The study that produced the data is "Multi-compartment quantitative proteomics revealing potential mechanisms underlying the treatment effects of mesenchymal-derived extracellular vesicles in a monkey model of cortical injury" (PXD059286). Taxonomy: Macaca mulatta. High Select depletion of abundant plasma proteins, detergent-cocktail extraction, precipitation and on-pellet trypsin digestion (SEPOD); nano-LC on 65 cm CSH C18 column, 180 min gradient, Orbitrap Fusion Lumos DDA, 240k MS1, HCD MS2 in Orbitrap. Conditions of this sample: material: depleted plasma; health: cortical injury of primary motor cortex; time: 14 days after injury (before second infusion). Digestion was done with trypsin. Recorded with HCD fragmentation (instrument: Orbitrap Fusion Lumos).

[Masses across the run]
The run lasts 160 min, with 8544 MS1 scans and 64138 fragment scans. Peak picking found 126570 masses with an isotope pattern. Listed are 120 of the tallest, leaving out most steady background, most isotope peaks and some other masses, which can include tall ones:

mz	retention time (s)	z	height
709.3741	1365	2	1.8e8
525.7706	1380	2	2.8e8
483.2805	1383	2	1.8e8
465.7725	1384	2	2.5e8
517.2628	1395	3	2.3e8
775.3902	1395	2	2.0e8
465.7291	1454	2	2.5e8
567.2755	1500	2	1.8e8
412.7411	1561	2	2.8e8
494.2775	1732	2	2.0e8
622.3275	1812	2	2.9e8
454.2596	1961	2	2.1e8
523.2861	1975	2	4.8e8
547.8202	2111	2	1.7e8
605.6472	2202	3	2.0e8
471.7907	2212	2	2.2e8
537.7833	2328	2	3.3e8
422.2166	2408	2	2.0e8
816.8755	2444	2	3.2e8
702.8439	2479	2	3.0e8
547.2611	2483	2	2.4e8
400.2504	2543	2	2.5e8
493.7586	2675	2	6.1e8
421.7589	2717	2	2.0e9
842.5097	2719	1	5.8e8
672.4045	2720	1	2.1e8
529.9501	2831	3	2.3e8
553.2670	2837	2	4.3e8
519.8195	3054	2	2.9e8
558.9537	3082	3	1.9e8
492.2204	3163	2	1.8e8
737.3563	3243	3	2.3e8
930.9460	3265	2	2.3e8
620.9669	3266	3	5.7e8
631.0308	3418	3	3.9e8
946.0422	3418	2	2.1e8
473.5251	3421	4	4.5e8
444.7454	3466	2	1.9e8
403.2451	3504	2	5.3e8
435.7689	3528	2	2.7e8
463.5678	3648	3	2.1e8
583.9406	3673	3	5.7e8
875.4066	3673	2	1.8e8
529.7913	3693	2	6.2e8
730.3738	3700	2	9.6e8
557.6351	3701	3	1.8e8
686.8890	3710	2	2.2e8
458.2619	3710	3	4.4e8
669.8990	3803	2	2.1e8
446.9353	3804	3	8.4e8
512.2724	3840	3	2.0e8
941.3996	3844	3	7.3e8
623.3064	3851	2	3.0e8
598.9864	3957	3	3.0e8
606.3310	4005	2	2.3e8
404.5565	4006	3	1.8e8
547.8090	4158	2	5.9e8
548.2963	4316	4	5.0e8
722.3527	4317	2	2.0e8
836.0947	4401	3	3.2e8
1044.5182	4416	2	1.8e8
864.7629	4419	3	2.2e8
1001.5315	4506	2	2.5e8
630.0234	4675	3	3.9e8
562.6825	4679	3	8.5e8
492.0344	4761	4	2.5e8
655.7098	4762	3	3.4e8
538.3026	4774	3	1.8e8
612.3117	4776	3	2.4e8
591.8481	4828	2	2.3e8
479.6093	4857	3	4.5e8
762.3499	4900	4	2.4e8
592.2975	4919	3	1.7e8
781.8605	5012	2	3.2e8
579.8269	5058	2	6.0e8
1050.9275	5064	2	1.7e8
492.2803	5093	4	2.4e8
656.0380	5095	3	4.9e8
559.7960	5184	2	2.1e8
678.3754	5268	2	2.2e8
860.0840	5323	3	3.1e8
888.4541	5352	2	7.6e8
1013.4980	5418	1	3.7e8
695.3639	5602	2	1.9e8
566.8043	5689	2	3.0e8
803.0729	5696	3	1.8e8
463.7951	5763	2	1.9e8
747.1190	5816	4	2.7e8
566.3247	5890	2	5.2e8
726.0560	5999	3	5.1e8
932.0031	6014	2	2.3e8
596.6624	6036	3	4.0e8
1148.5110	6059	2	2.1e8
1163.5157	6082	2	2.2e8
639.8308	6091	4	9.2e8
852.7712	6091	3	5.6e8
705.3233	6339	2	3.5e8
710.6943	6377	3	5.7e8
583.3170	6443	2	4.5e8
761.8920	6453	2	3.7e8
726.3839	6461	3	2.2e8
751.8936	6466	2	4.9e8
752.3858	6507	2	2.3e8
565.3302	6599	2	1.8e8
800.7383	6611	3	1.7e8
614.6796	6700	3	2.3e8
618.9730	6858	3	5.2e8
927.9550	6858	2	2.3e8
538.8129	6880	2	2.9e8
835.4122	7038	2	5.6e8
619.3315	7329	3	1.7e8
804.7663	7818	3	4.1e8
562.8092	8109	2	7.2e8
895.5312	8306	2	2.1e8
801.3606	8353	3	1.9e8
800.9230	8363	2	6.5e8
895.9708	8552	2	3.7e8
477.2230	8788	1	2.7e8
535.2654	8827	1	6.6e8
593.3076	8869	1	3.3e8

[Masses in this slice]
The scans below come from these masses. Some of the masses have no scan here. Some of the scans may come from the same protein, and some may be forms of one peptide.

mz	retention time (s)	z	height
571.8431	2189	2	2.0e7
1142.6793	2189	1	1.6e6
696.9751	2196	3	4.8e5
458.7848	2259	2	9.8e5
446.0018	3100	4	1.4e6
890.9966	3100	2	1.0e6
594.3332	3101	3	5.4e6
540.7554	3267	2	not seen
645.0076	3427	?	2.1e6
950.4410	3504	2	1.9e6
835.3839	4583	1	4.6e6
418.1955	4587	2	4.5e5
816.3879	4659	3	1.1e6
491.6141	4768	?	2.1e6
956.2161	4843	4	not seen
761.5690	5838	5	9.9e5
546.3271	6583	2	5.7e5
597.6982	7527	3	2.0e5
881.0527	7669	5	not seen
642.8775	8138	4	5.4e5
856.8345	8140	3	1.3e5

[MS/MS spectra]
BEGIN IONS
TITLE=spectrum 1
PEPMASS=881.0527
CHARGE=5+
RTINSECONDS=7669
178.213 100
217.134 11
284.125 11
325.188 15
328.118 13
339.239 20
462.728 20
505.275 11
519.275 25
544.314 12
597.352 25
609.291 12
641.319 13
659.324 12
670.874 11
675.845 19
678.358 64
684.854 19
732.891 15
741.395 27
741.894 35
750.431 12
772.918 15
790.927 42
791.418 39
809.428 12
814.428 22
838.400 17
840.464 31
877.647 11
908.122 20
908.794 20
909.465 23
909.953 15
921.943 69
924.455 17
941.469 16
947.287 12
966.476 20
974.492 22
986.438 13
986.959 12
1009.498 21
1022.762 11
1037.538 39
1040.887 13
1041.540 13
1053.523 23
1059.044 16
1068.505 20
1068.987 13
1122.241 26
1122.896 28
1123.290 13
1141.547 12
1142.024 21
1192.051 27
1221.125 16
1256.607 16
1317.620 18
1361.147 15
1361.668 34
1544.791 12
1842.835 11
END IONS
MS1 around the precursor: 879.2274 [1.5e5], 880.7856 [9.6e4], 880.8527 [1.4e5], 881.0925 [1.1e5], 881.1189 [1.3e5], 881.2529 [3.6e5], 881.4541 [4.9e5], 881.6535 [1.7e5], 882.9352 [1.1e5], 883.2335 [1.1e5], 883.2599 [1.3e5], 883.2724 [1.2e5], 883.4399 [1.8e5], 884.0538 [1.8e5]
Annotation: none
Peptide matches: no reliable match

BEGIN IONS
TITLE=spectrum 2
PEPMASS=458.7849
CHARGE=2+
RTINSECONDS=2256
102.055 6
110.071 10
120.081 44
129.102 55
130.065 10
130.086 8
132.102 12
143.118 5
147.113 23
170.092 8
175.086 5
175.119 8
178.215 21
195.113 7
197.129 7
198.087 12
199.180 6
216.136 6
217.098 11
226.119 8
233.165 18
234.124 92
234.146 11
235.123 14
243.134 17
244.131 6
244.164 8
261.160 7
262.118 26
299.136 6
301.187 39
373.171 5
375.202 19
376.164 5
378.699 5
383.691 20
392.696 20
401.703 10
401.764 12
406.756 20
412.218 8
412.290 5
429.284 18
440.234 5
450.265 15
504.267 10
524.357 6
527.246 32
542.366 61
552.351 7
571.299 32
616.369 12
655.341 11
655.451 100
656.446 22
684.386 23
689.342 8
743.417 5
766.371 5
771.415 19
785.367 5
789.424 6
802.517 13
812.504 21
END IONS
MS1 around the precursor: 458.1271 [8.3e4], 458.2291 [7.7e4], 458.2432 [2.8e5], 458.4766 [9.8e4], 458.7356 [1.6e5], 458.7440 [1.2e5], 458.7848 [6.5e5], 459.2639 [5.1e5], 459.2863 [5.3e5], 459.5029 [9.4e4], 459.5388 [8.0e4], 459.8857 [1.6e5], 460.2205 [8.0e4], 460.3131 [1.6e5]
Annotation: 147.113: y1; 244.164: y2; 301.187: y3; 429.284: y4; 542.366: y5; 655.451: y6; 802.517: y7; 401.764: y7²⁺; 262.118: b2; 375.202: b3; 129.102: y1-H2O; 130.086: y1-NH3; 234.124: a2; 233.165: int FI-CO; 261.160: int FI; 412.290: int IIKG; 120.081: imm(F)
Peptide matches:
* NFIIKGPK, probability 99%

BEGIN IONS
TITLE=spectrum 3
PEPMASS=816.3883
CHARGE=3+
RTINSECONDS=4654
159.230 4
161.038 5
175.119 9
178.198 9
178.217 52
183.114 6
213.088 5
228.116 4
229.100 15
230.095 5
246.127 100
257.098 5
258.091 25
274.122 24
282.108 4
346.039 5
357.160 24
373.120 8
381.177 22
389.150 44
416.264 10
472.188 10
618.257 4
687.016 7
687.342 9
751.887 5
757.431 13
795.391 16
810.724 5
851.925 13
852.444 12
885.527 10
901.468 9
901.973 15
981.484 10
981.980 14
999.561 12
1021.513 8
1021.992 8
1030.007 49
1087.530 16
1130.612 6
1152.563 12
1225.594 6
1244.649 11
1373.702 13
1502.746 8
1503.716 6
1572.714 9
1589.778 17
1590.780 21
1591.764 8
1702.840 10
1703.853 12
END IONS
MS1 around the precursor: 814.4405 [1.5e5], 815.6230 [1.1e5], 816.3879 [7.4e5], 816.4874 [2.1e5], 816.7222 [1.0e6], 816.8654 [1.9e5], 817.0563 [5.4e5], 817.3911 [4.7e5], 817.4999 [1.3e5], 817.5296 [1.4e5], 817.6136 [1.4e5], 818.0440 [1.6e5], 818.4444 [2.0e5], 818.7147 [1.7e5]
Annotation: 175.119: y1; 416.264: y3; 757.431: y6; 885.527: y7; 999.561: y8; 1130.612: y9; 1244.649: y10; 1373.702: y11; 687.342: y11²⁺; 1502.746: y12; 751.887: y12²⁺; 1589.778: y13; 795.391: y13²⁺; 1702.840: y14; 851.925: y14²⁺; 901.468: y15²⁺; 981.484: y16²⁺; 1030.007: y17²⁺; 1087.530: y18²⁺; 274.122: b2; 389.150: b3; 246.127: a2; 810.724: precursor-NH3³⁺; 213.088: int DP; 230.095: int PC(+57.02)-CO; 258.091: int PC(+57.02); 357.160: int PC(+57.02)V; 373.120: int DPC(+57.02); 472.188: int DPC(+57.02)V; 901.973: y15²⁺+i; 981.980: y16²⁺+i; 1590.780: y13+i; 1703.853: y14+i
Peptide matches:
* C(+57.02)LDPC(+57.02)VISEENMNKNNIQLR, probability 99%

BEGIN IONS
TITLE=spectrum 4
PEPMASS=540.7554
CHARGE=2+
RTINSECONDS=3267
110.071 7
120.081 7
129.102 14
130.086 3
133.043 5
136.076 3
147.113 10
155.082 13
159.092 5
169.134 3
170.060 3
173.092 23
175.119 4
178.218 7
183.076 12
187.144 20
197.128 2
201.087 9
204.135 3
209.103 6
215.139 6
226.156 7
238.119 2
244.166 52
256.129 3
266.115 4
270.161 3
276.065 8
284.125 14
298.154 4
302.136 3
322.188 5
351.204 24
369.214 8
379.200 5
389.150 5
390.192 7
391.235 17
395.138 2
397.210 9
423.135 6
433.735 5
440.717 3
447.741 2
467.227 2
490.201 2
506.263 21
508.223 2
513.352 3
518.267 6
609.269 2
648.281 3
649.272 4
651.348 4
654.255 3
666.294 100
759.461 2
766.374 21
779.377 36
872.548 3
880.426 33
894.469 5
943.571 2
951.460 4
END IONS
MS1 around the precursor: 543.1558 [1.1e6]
Annotation: 147.113: y1; 244.166: y2; 391.235: y3; 506.263: y4; 666.294: y5; 779.377: y6; 390.192: y6²⁺; 880.426: y7; 440.717: y7²⁺; 951.460: y8; 201.087: b2; 302.136: b3; 129.102: y1-H2O; 130.086: y1-NH3; 226.156: y2-H2O; 648.281: y5-H2O; 649.272: y5-NH3; 467.227: y8-H2O²⁺; 183.076: b2-H2O; 284.125: b3-H2O; 397.210: b4-H2O; 173.092: a2; 187.144: int TL-CO; 197.128: int TL-H2O; 215.139: int TL; 276.065: int C(+57.02)D; 389.150: int LC(+57.02)D; 423.135: int C(+57.02)DF; 490.201: int TLC(+57.02)D; 120.081: imm(F); 133.043: imm(C(cam))
Peptide matches:
* EATLC(+57.02)DFPK, probability 99%

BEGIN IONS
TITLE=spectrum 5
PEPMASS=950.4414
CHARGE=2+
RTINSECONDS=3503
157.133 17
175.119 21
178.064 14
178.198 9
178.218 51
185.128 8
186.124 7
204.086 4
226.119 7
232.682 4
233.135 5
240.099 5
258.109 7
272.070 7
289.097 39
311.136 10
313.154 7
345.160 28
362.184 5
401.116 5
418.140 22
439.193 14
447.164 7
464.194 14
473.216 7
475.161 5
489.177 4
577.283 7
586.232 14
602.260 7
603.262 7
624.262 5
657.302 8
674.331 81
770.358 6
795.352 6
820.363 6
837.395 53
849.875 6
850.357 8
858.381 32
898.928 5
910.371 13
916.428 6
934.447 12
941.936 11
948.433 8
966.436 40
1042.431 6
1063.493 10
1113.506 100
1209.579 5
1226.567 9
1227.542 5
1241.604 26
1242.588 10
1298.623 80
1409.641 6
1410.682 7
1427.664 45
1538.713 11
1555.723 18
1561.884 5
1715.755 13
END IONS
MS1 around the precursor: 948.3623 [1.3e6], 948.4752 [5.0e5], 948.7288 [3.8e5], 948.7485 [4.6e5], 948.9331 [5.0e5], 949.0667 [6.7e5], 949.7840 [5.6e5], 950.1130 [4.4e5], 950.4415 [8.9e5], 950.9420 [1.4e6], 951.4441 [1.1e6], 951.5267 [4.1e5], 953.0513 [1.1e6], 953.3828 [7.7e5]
Annotation: 175.119: y1; 464.194: y3; 577.283: y4; 674.331: y5; 837.395: y6; 966.436: y7; 1113.506: y8; 1241.604: y9; 1298.623: y10; 1427.664: y11; 1555.723: y12; 1715.755: y13; 858.381: y13²⁺; 185.128: b2; 345.160: b3; 473.216: b4; 602.260: b5; 934.447: b8; 1063.493: b9; 447.164: y3-NH3; 657.302: y5-NH3; 820.363: y6-NH3; 948.433: y7-H2O; 849.875: y13-NH3²⁺; 770.358: b7-NH3; 157.133: a2; 941.936: precursor-NH3²⁺; 186.124: int GK; 240.099: int QE-H2O; 258.109: int QE; 289.097: int C(+57.02)Q; 418.140: int C(+57.02)QE; 475.161: int C(+57.02)QEG
Peptide matches:
* AIC(+57.02)QEGKFEYPIC(+57.02)ER, probability 99%

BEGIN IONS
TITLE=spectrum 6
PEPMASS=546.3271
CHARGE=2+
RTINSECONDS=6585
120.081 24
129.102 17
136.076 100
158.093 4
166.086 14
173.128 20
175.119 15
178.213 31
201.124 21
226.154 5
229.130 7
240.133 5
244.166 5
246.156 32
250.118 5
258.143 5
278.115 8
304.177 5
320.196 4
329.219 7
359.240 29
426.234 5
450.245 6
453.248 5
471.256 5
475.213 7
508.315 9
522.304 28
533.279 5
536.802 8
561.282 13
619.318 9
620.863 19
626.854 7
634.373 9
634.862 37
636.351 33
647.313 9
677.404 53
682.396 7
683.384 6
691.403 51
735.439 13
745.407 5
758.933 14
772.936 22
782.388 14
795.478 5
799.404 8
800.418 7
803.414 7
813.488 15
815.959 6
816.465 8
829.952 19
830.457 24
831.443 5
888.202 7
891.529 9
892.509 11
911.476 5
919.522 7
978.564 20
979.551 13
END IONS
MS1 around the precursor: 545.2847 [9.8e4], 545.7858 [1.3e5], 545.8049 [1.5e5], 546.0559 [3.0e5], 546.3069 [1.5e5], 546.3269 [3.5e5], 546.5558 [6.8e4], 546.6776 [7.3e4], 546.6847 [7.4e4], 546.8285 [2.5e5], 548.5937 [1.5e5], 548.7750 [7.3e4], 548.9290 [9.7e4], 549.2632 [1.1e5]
Annotation: 166.086: y1; 508.315: y4; 735.439: y6; 891.529: y8; 978.564: y9; 201.124: b2; 258.143: b3; 471.256: b5; 813.488: b8; 240.133: b3-H2O; 453.248: b5-H2O; 795.478: b8-H2O; 173.128: a2; 120.081: imm(F)
Peptide matches:
* ISGVNIKTLF, probability 99%

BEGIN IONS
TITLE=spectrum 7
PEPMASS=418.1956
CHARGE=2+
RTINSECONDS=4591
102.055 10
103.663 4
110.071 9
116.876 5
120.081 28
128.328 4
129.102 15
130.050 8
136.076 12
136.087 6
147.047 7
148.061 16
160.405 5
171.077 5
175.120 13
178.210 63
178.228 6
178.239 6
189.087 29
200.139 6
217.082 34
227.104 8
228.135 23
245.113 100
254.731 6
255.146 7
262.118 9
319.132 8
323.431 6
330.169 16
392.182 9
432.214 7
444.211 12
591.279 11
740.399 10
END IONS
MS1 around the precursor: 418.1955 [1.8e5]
Annotation: 148.061: y1; 245.113: y2; 392.182: y3; 217.082: b2; 330.169: b3; 444.211: b4; 591.279: b5; 130.050: y1-H2O; 227.104: y2-H2O; 189.087: a2; 200.139: int LN-CO; 228.135: int LN; 262.118: int NF; 102.055: imm(E); 120.081: imm(F)
Peptide matches:
* SELNFPE, probability 99%

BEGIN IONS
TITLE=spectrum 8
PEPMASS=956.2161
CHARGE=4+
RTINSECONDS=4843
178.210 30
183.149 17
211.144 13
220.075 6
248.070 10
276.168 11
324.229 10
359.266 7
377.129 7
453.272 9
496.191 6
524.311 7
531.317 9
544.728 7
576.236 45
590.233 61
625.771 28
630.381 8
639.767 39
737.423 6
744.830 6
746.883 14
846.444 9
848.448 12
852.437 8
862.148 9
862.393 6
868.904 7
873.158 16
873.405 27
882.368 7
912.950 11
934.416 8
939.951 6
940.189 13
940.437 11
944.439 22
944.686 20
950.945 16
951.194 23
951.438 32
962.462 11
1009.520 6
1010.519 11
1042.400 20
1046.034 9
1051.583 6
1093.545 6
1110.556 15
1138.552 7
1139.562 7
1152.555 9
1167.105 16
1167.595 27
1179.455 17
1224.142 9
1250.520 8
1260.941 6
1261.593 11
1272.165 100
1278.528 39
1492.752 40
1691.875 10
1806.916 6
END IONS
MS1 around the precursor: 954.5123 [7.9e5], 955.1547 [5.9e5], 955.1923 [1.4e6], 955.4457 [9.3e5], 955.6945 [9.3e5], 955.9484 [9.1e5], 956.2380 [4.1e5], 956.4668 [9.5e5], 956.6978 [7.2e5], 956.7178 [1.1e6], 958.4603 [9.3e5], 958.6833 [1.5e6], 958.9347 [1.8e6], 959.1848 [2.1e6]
Annotation: 359.266: y3; 531.317: y5; 630.381: y6; 1009.520: y9; 1138.552: y10; 1492.752: y13; 746.883: y13²⁺; 1691.875: y15; 846.444: y15²⁺; 1806.916: y16; 1010.519: y18²⁺; 1046.034: y19²⁺; 1110.556: y20²⁺; 1167.105: y21²⁺; 1272.165: y23²⁺; 848.448: y23³⁺; 248.070: b2; 496.191: b4; 882.368: b7; 1042.400: b8; 1179.455: b9; 590.233: b9²⁺; 1278.528: b10; 639.767: b10²⁺; 744.830: b12²⁺; 377.129: b3-H2O; 220.075: a2; 183.149: int PI-CO; 211.144: int PI; 324.229: int PIL; 453.272: int PILE; 524.311: int PILEA; 1139.562: y10+i
Peptide matches:
* C(+57.02)SFTKEEC(+57.02)HVPILEANVDAKPEKESYEVGDVLK as its M+1 isotope, probability 99%

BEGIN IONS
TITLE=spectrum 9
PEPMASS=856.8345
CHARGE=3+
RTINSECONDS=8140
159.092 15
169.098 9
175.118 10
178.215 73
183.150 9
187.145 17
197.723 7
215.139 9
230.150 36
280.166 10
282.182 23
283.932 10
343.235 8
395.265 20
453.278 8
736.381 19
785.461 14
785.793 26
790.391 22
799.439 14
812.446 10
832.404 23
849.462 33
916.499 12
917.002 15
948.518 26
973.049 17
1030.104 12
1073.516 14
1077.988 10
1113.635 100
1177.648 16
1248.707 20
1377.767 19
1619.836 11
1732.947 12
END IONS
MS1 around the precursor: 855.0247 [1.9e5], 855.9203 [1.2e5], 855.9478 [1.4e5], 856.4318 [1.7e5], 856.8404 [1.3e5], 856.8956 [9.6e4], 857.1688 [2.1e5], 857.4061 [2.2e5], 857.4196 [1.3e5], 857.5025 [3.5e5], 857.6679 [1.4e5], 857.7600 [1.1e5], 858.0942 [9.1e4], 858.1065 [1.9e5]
Annotation: 175.118: y1; 736.381: y6; 849.462: y7; 948.518: y8; 1248.707: y11; 1377.767: y12; 1619.836: y14; 1732.947: y15; 916.499: y16²⁺; 973.049: y17²⁺; 1113.635: y20²⁺; 785.461: y21³⁺; 215.139: b2; 343.235: b3; 187.145: a2; 169.098: int PA; 230.150: int TK; 282.182: int PAL; 395.265: int PALL; 785.793: y21³⁺+i; 917.002: y16²⁺+i
Peptide matches:
* ITKPALLVLNQETAKVIQSAFQR, probability 99%

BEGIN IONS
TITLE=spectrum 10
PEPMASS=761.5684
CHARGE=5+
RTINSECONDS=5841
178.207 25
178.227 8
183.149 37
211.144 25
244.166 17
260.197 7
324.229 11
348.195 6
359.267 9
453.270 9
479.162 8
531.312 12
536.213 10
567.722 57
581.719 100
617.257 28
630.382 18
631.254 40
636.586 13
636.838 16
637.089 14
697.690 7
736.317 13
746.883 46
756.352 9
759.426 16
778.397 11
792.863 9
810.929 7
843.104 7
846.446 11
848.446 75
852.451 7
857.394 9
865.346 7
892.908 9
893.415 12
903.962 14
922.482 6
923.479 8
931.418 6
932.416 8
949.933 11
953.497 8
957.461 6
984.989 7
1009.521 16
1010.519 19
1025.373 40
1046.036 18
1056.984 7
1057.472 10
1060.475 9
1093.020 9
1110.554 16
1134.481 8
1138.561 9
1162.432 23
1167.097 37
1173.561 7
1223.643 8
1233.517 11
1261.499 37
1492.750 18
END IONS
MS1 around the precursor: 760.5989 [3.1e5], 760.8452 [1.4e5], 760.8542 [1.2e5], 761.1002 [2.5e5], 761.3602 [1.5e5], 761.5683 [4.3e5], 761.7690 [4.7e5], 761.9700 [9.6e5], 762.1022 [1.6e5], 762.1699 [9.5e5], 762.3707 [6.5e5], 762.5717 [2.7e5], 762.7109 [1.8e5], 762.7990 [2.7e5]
Annotation: 260.197: y2; 359.267: y3; 531.312: y5; 630.382: y6; 759.426: y7; 922.482: y8; 1009.521: y9; 1138.561: y10; 1492.750: y13; 746.883: y13²⁺; 810.929: y14²⁺; 846.446: y15²⁺; 903.962: y16²⁺; 953.497: y17²⁺; 1010.519: y18²⁺; 1046.036: y19²⁺; 697.690: y19³⁺; 1110.554: y20²⁺; 1167.097: y21²⁺; 778.397: y21³⁺; 1223.643: y22²⁺; 848.446: y23³⁺; 479.162: b4; 865.346: b7; 1025.373: b8; 1162.432: b9; 581.719: b9²⁺; 1261.499: b10; 631.254: b10²⁺; 736.317: b12²⁺; 792.863: b13²⁺; 857.394: b14²⁺; 892.908: b15²⁺; 949.933: b16²⁺; 1056.984: b18²⁺; 183.149: int PI-CO; 211.144: int PI; 324.229: int PIL; 453.270: int PILE; 893.415: b15²⁺+i
Peptide matches:
* C(+39.99)SFTKEEC(+57.02)HVPILEANVDAKPEKESYEVGDVLK, probability 70%

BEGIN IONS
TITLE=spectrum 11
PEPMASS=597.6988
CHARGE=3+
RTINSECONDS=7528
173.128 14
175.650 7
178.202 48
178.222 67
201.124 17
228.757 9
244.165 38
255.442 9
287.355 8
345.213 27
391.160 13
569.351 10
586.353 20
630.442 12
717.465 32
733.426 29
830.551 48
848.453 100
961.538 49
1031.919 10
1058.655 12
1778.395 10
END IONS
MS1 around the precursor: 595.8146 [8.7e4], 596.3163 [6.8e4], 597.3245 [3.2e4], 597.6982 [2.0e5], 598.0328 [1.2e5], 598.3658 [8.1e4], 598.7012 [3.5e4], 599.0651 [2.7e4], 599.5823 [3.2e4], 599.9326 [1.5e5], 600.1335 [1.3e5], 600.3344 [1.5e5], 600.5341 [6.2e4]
Annotation: 244.165: y2; 345.213: y3; 586.353: y5; 733.426: y6; 848.453: y7; 961.538: y8; 630.442: b5; 717.465: b6; 830.551: b7; 1058.655: b9; 173.128: int LS-CO; 201.124: int LS; 391.160: int DFQ
Peptide matches:
* KKLFLSLLDFQITPK, probability 99%

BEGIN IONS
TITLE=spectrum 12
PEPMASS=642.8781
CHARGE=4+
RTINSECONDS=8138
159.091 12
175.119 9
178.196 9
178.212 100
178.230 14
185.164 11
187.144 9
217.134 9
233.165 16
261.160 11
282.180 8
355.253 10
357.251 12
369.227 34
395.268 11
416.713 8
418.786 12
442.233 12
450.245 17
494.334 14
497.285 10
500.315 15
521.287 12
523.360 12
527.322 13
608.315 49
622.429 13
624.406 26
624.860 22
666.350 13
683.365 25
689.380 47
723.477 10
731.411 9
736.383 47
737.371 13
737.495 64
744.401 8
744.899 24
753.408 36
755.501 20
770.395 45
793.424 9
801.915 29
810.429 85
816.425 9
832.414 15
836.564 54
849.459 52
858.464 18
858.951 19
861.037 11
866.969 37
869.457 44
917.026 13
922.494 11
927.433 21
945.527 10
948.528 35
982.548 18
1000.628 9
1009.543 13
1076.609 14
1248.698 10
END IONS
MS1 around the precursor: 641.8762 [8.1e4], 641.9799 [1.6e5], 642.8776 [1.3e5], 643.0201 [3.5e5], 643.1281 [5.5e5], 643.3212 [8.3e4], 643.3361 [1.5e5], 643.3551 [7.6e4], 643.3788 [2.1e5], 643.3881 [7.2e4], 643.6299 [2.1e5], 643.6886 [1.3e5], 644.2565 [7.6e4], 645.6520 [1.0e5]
The same neutral mass as scan 9, in a different charge state and at about the same time. Recurring here: that scan's y1, y6, y7, y8 and y11.
Annotation: 175.119: y1; 450.245: y3; 521.287: y4; 608.315: y5; 736.383: y6; 849.459: y7; 948.528: y8; 1076.609: y9; 1248.698: y11; 624.860: y11²⁺; 689.380: y12²⁺; 753.408: y13²⁺; 810.429: y14²⁺; 866.969: y15²⁺; 624.406: b6; 737.495: b7; 836.564: b8; 418.786: b8²⁺; 416.713: y7-NH3²⁺; 744.401: y13-H2O²⁺; 744.899: y13-NH3²⁺; 801.915: y14-NH3²⁺; 858.464: y15-NH3²⁺; 187.144: a2; 282.180: int PAL; 395.268: int PALL; 494.334: int PALLV
Peptide matches:
* ITKPALLVLNQETAKVIQSAFQR, probability 99%
Probable second peptide in the scan: FLATTPNSLLVSWQPPR/3 at m/z 643.02, with 261.160: b2; 369.227: y3; 497.285: y4; 683.365: y5; 770.395: y6; 982.548: y8

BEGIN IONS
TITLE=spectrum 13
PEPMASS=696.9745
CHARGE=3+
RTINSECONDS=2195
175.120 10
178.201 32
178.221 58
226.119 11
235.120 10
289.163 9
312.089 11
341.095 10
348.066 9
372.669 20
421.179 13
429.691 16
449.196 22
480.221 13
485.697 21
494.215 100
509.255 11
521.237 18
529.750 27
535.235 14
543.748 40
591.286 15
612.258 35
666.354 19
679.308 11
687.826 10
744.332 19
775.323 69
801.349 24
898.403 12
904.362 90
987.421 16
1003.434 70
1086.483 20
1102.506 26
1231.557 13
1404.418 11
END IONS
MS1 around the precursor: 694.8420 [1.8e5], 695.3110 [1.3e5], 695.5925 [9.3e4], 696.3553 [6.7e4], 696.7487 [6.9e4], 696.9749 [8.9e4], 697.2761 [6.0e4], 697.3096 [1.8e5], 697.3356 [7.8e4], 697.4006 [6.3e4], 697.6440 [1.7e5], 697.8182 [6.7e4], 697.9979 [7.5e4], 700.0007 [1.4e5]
Annotation: 175.120: y1; 289.163: y2; 449.196: y3; 612.258: y4; 775.323: y5; 904.362: y6; 1003.434: y7; 1102.506: y8; 1231.557: y9; 744.332: b6; 372.669: b6²⁺; 429.691: b7²⁺; 987.421: b8; 494.215: b8²⁺; 1086.483: b9; 543.748: b9²⁺; 421.179: b7-NH3²⁺; 485.697: b8-NH3²⁺; 535.235: b9-NH3²⁺; 480.221: int HNEV
Peptide matches:
* KEEYGHNEVVEYYC(+57.02)NR, probability 99%

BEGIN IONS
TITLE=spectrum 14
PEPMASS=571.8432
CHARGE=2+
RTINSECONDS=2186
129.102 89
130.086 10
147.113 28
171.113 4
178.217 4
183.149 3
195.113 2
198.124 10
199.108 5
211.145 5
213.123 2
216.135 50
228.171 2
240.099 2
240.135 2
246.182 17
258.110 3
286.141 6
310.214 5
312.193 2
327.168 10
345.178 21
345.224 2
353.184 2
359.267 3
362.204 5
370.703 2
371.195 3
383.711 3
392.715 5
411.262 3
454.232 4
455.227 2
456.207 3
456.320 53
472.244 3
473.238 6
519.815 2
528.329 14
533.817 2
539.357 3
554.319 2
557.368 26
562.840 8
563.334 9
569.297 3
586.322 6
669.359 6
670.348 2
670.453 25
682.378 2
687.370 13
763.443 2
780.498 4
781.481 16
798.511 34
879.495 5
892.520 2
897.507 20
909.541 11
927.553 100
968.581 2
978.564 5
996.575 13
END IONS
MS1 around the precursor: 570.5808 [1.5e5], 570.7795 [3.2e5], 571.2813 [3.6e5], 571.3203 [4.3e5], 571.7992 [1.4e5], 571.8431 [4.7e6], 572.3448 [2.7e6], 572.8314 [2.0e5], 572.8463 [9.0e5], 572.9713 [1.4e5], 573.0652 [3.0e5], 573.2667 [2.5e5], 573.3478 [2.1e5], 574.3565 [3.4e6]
Annotation: 147.113: y1; 246.182: y2; 359.267: y3; 456.320: y4; 557.368: y5; 670.453: y6; 798.511: y7; 927.553: y8; 528.329: y9²⁺; 216.135: b2; 345.178: b3; 473.238: b4; 586.322: b5; 687.370: b6; 392.715: b7²⁺; 897.507: b8; 996.575: b9; 129.102: y1-H2O; 130.086: y1-NH3; 228.171: y2-H2O; 539.357: y5-H2O; 780.498: y7-H2O; 781.481: y7-NH3; 909.541: y8-H2O; 519.815: y9-NH3²⁺; 198.124: b2-H2O; 199.108: b2-NH3; 327.168: b3-H2O; 455.227: b4-H2O; 456.207: b4-NH3; 569.297: b5-NH3; 669.359: b6-H2O; 670.348: b6-NH3; 383.711: b7-H2O²⁺; 879.495: b8-H2O; 978.564: b9-H2O; 968.581: a9; 562.840: precursor-H2O²⁺; 563.334: precursor-NH3²⁺; 183.149: int PL-CO; 211.145: int PL; 240.099: int EQ-H2O; 258.110: int EQ; 310.214: int PLV; 312.193: int LTP; 353.184: int EQL-H2O; 371.195: int EQL; 411.262: int TPLV; 472.244: int EQLT
Peptide matches:
* SKEQLTPLVK, probability 99%

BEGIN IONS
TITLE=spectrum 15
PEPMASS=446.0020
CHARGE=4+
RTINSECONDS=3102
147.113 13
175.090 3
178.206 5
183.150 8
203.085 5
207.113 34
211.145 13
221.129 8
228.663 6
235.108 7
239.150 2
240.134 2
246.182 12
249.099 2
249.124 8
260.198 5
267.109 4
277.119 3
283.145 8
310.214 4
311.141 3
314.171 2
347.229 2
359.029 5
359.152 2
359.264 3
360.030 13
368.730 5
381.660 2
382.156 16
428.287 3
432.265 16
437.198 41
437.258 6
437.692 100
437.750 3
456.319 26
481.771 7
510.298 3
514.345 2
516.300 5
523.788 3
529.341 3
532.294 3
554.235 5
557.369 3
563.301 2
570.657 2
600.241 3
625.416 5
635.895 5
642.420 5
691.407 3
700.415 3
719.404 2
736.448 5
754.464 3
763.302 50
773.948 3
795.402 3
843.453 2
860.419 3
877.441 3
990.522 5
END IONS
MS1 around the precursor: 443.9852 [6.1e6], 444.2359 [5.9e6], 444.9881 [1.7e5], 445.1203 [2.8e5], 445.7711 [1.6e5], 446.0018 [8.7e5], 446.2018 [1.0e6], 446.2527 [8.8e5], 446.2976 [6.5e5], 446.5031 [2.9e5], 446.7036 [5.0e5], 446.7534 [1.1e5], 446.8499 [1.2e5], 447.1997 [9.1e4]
Against scan 14, the neutral mass is about 638.31 Da heavier. Recurring here: scan 14's y1, y2, y3, y4 and y5.
Annotation: 147.113: y1; 246.182: y2; 359.264: y3; 456.319: y4; 228.663: y4²⁺; 557.369: y5; 635.895: y11²⁺; 700.415: y12²⁺; 773.948: y13²⁺; 516.300: y13³⁺; 570.657: y14³⁺; 235.108: b2; 691.407: y12-H2O²⁺; 207.113: a2; 310.214: int PLV
Peptide matches:
* AYFEKSKEQLTPLVK, probability 99%

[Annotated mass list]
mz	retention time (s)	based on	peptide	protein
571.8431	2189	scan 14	SKEQLTPLVK	APOA2
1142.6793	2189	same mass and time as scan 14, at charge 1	SKEQLTPLVK	APOA2
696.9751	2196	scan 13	KEEYGHNEVVEYYC(+57.02)NR	CFHR2
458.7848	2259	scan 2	NFIIKGPK	CFHR2
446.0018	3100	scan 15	AYFEKSKEQLTPLVK	APOA2
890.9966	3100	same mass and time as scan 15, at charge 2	AYFEKSKEQLTPLVK	APOA2
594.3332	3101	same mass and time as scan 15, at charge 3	AYFEKSKEQLTPLVK	APOA2
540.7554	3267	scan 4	EATLC(+57.02)DFPK	CFHR2
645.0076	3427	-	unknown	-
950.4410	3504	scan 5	AIC(+57.02)QEGKFEYPIC(+57.02)ER	CFHR2
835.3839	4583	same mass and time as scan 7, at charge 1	SELNFPE	CFHR2
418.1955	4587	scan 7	SELNFPE	CFHR2
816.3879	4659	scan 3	C(+57.02)LDPC(+57.02)VISEENMNKNNIQLR	CFHR2
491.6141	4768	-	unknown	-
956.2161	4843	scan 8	C(+57.02)SFTKEEC(+57.02)HVPILEANVDAKPEKESYEVGDVLK as its M+1 isotope	CFHR2
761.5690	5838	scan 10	C(+39.99)SFTKEEC(+57.02)HVPILEANVDAKPEKESYEVGDVLK (uncertain)	CFHR2, if the peptide is right
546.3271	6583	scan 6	ISGVNIKTLF	CFHR2
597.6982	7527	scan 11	KKLFLSLLDFQITPK	CETP
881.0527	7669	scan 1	unknown	-
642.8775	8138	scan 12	ITKPALLVLNQETAKVIQSAFQR	CETP
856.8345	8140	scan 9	ITKPALLVLNQETAKVIQSAFQR	CETP

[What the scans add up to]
- Scans 2, 3, 4, 5, 6, 7, 8 and 13: 8 peptides of Complement factor H related 5 (CFHR2, F7AIJ9). These scans cover residues 19-27, 140-172, 224-247, 333-342, 503-522 and 556-577 of its 577 residues. Scan 10 may belong here too.
- Scans 9, 11 and 12: 2 peptides of Cholesteryl ester transfer protein (CETP, F6WSG1). These scans cover residues 39-61 and 402-416 of its 500 residues.
- Scans 14 and 15: 2 peptides of Apolipoprotein A-II (APOA2, P02653). These scans cover residues 40-54 of its 77 residues.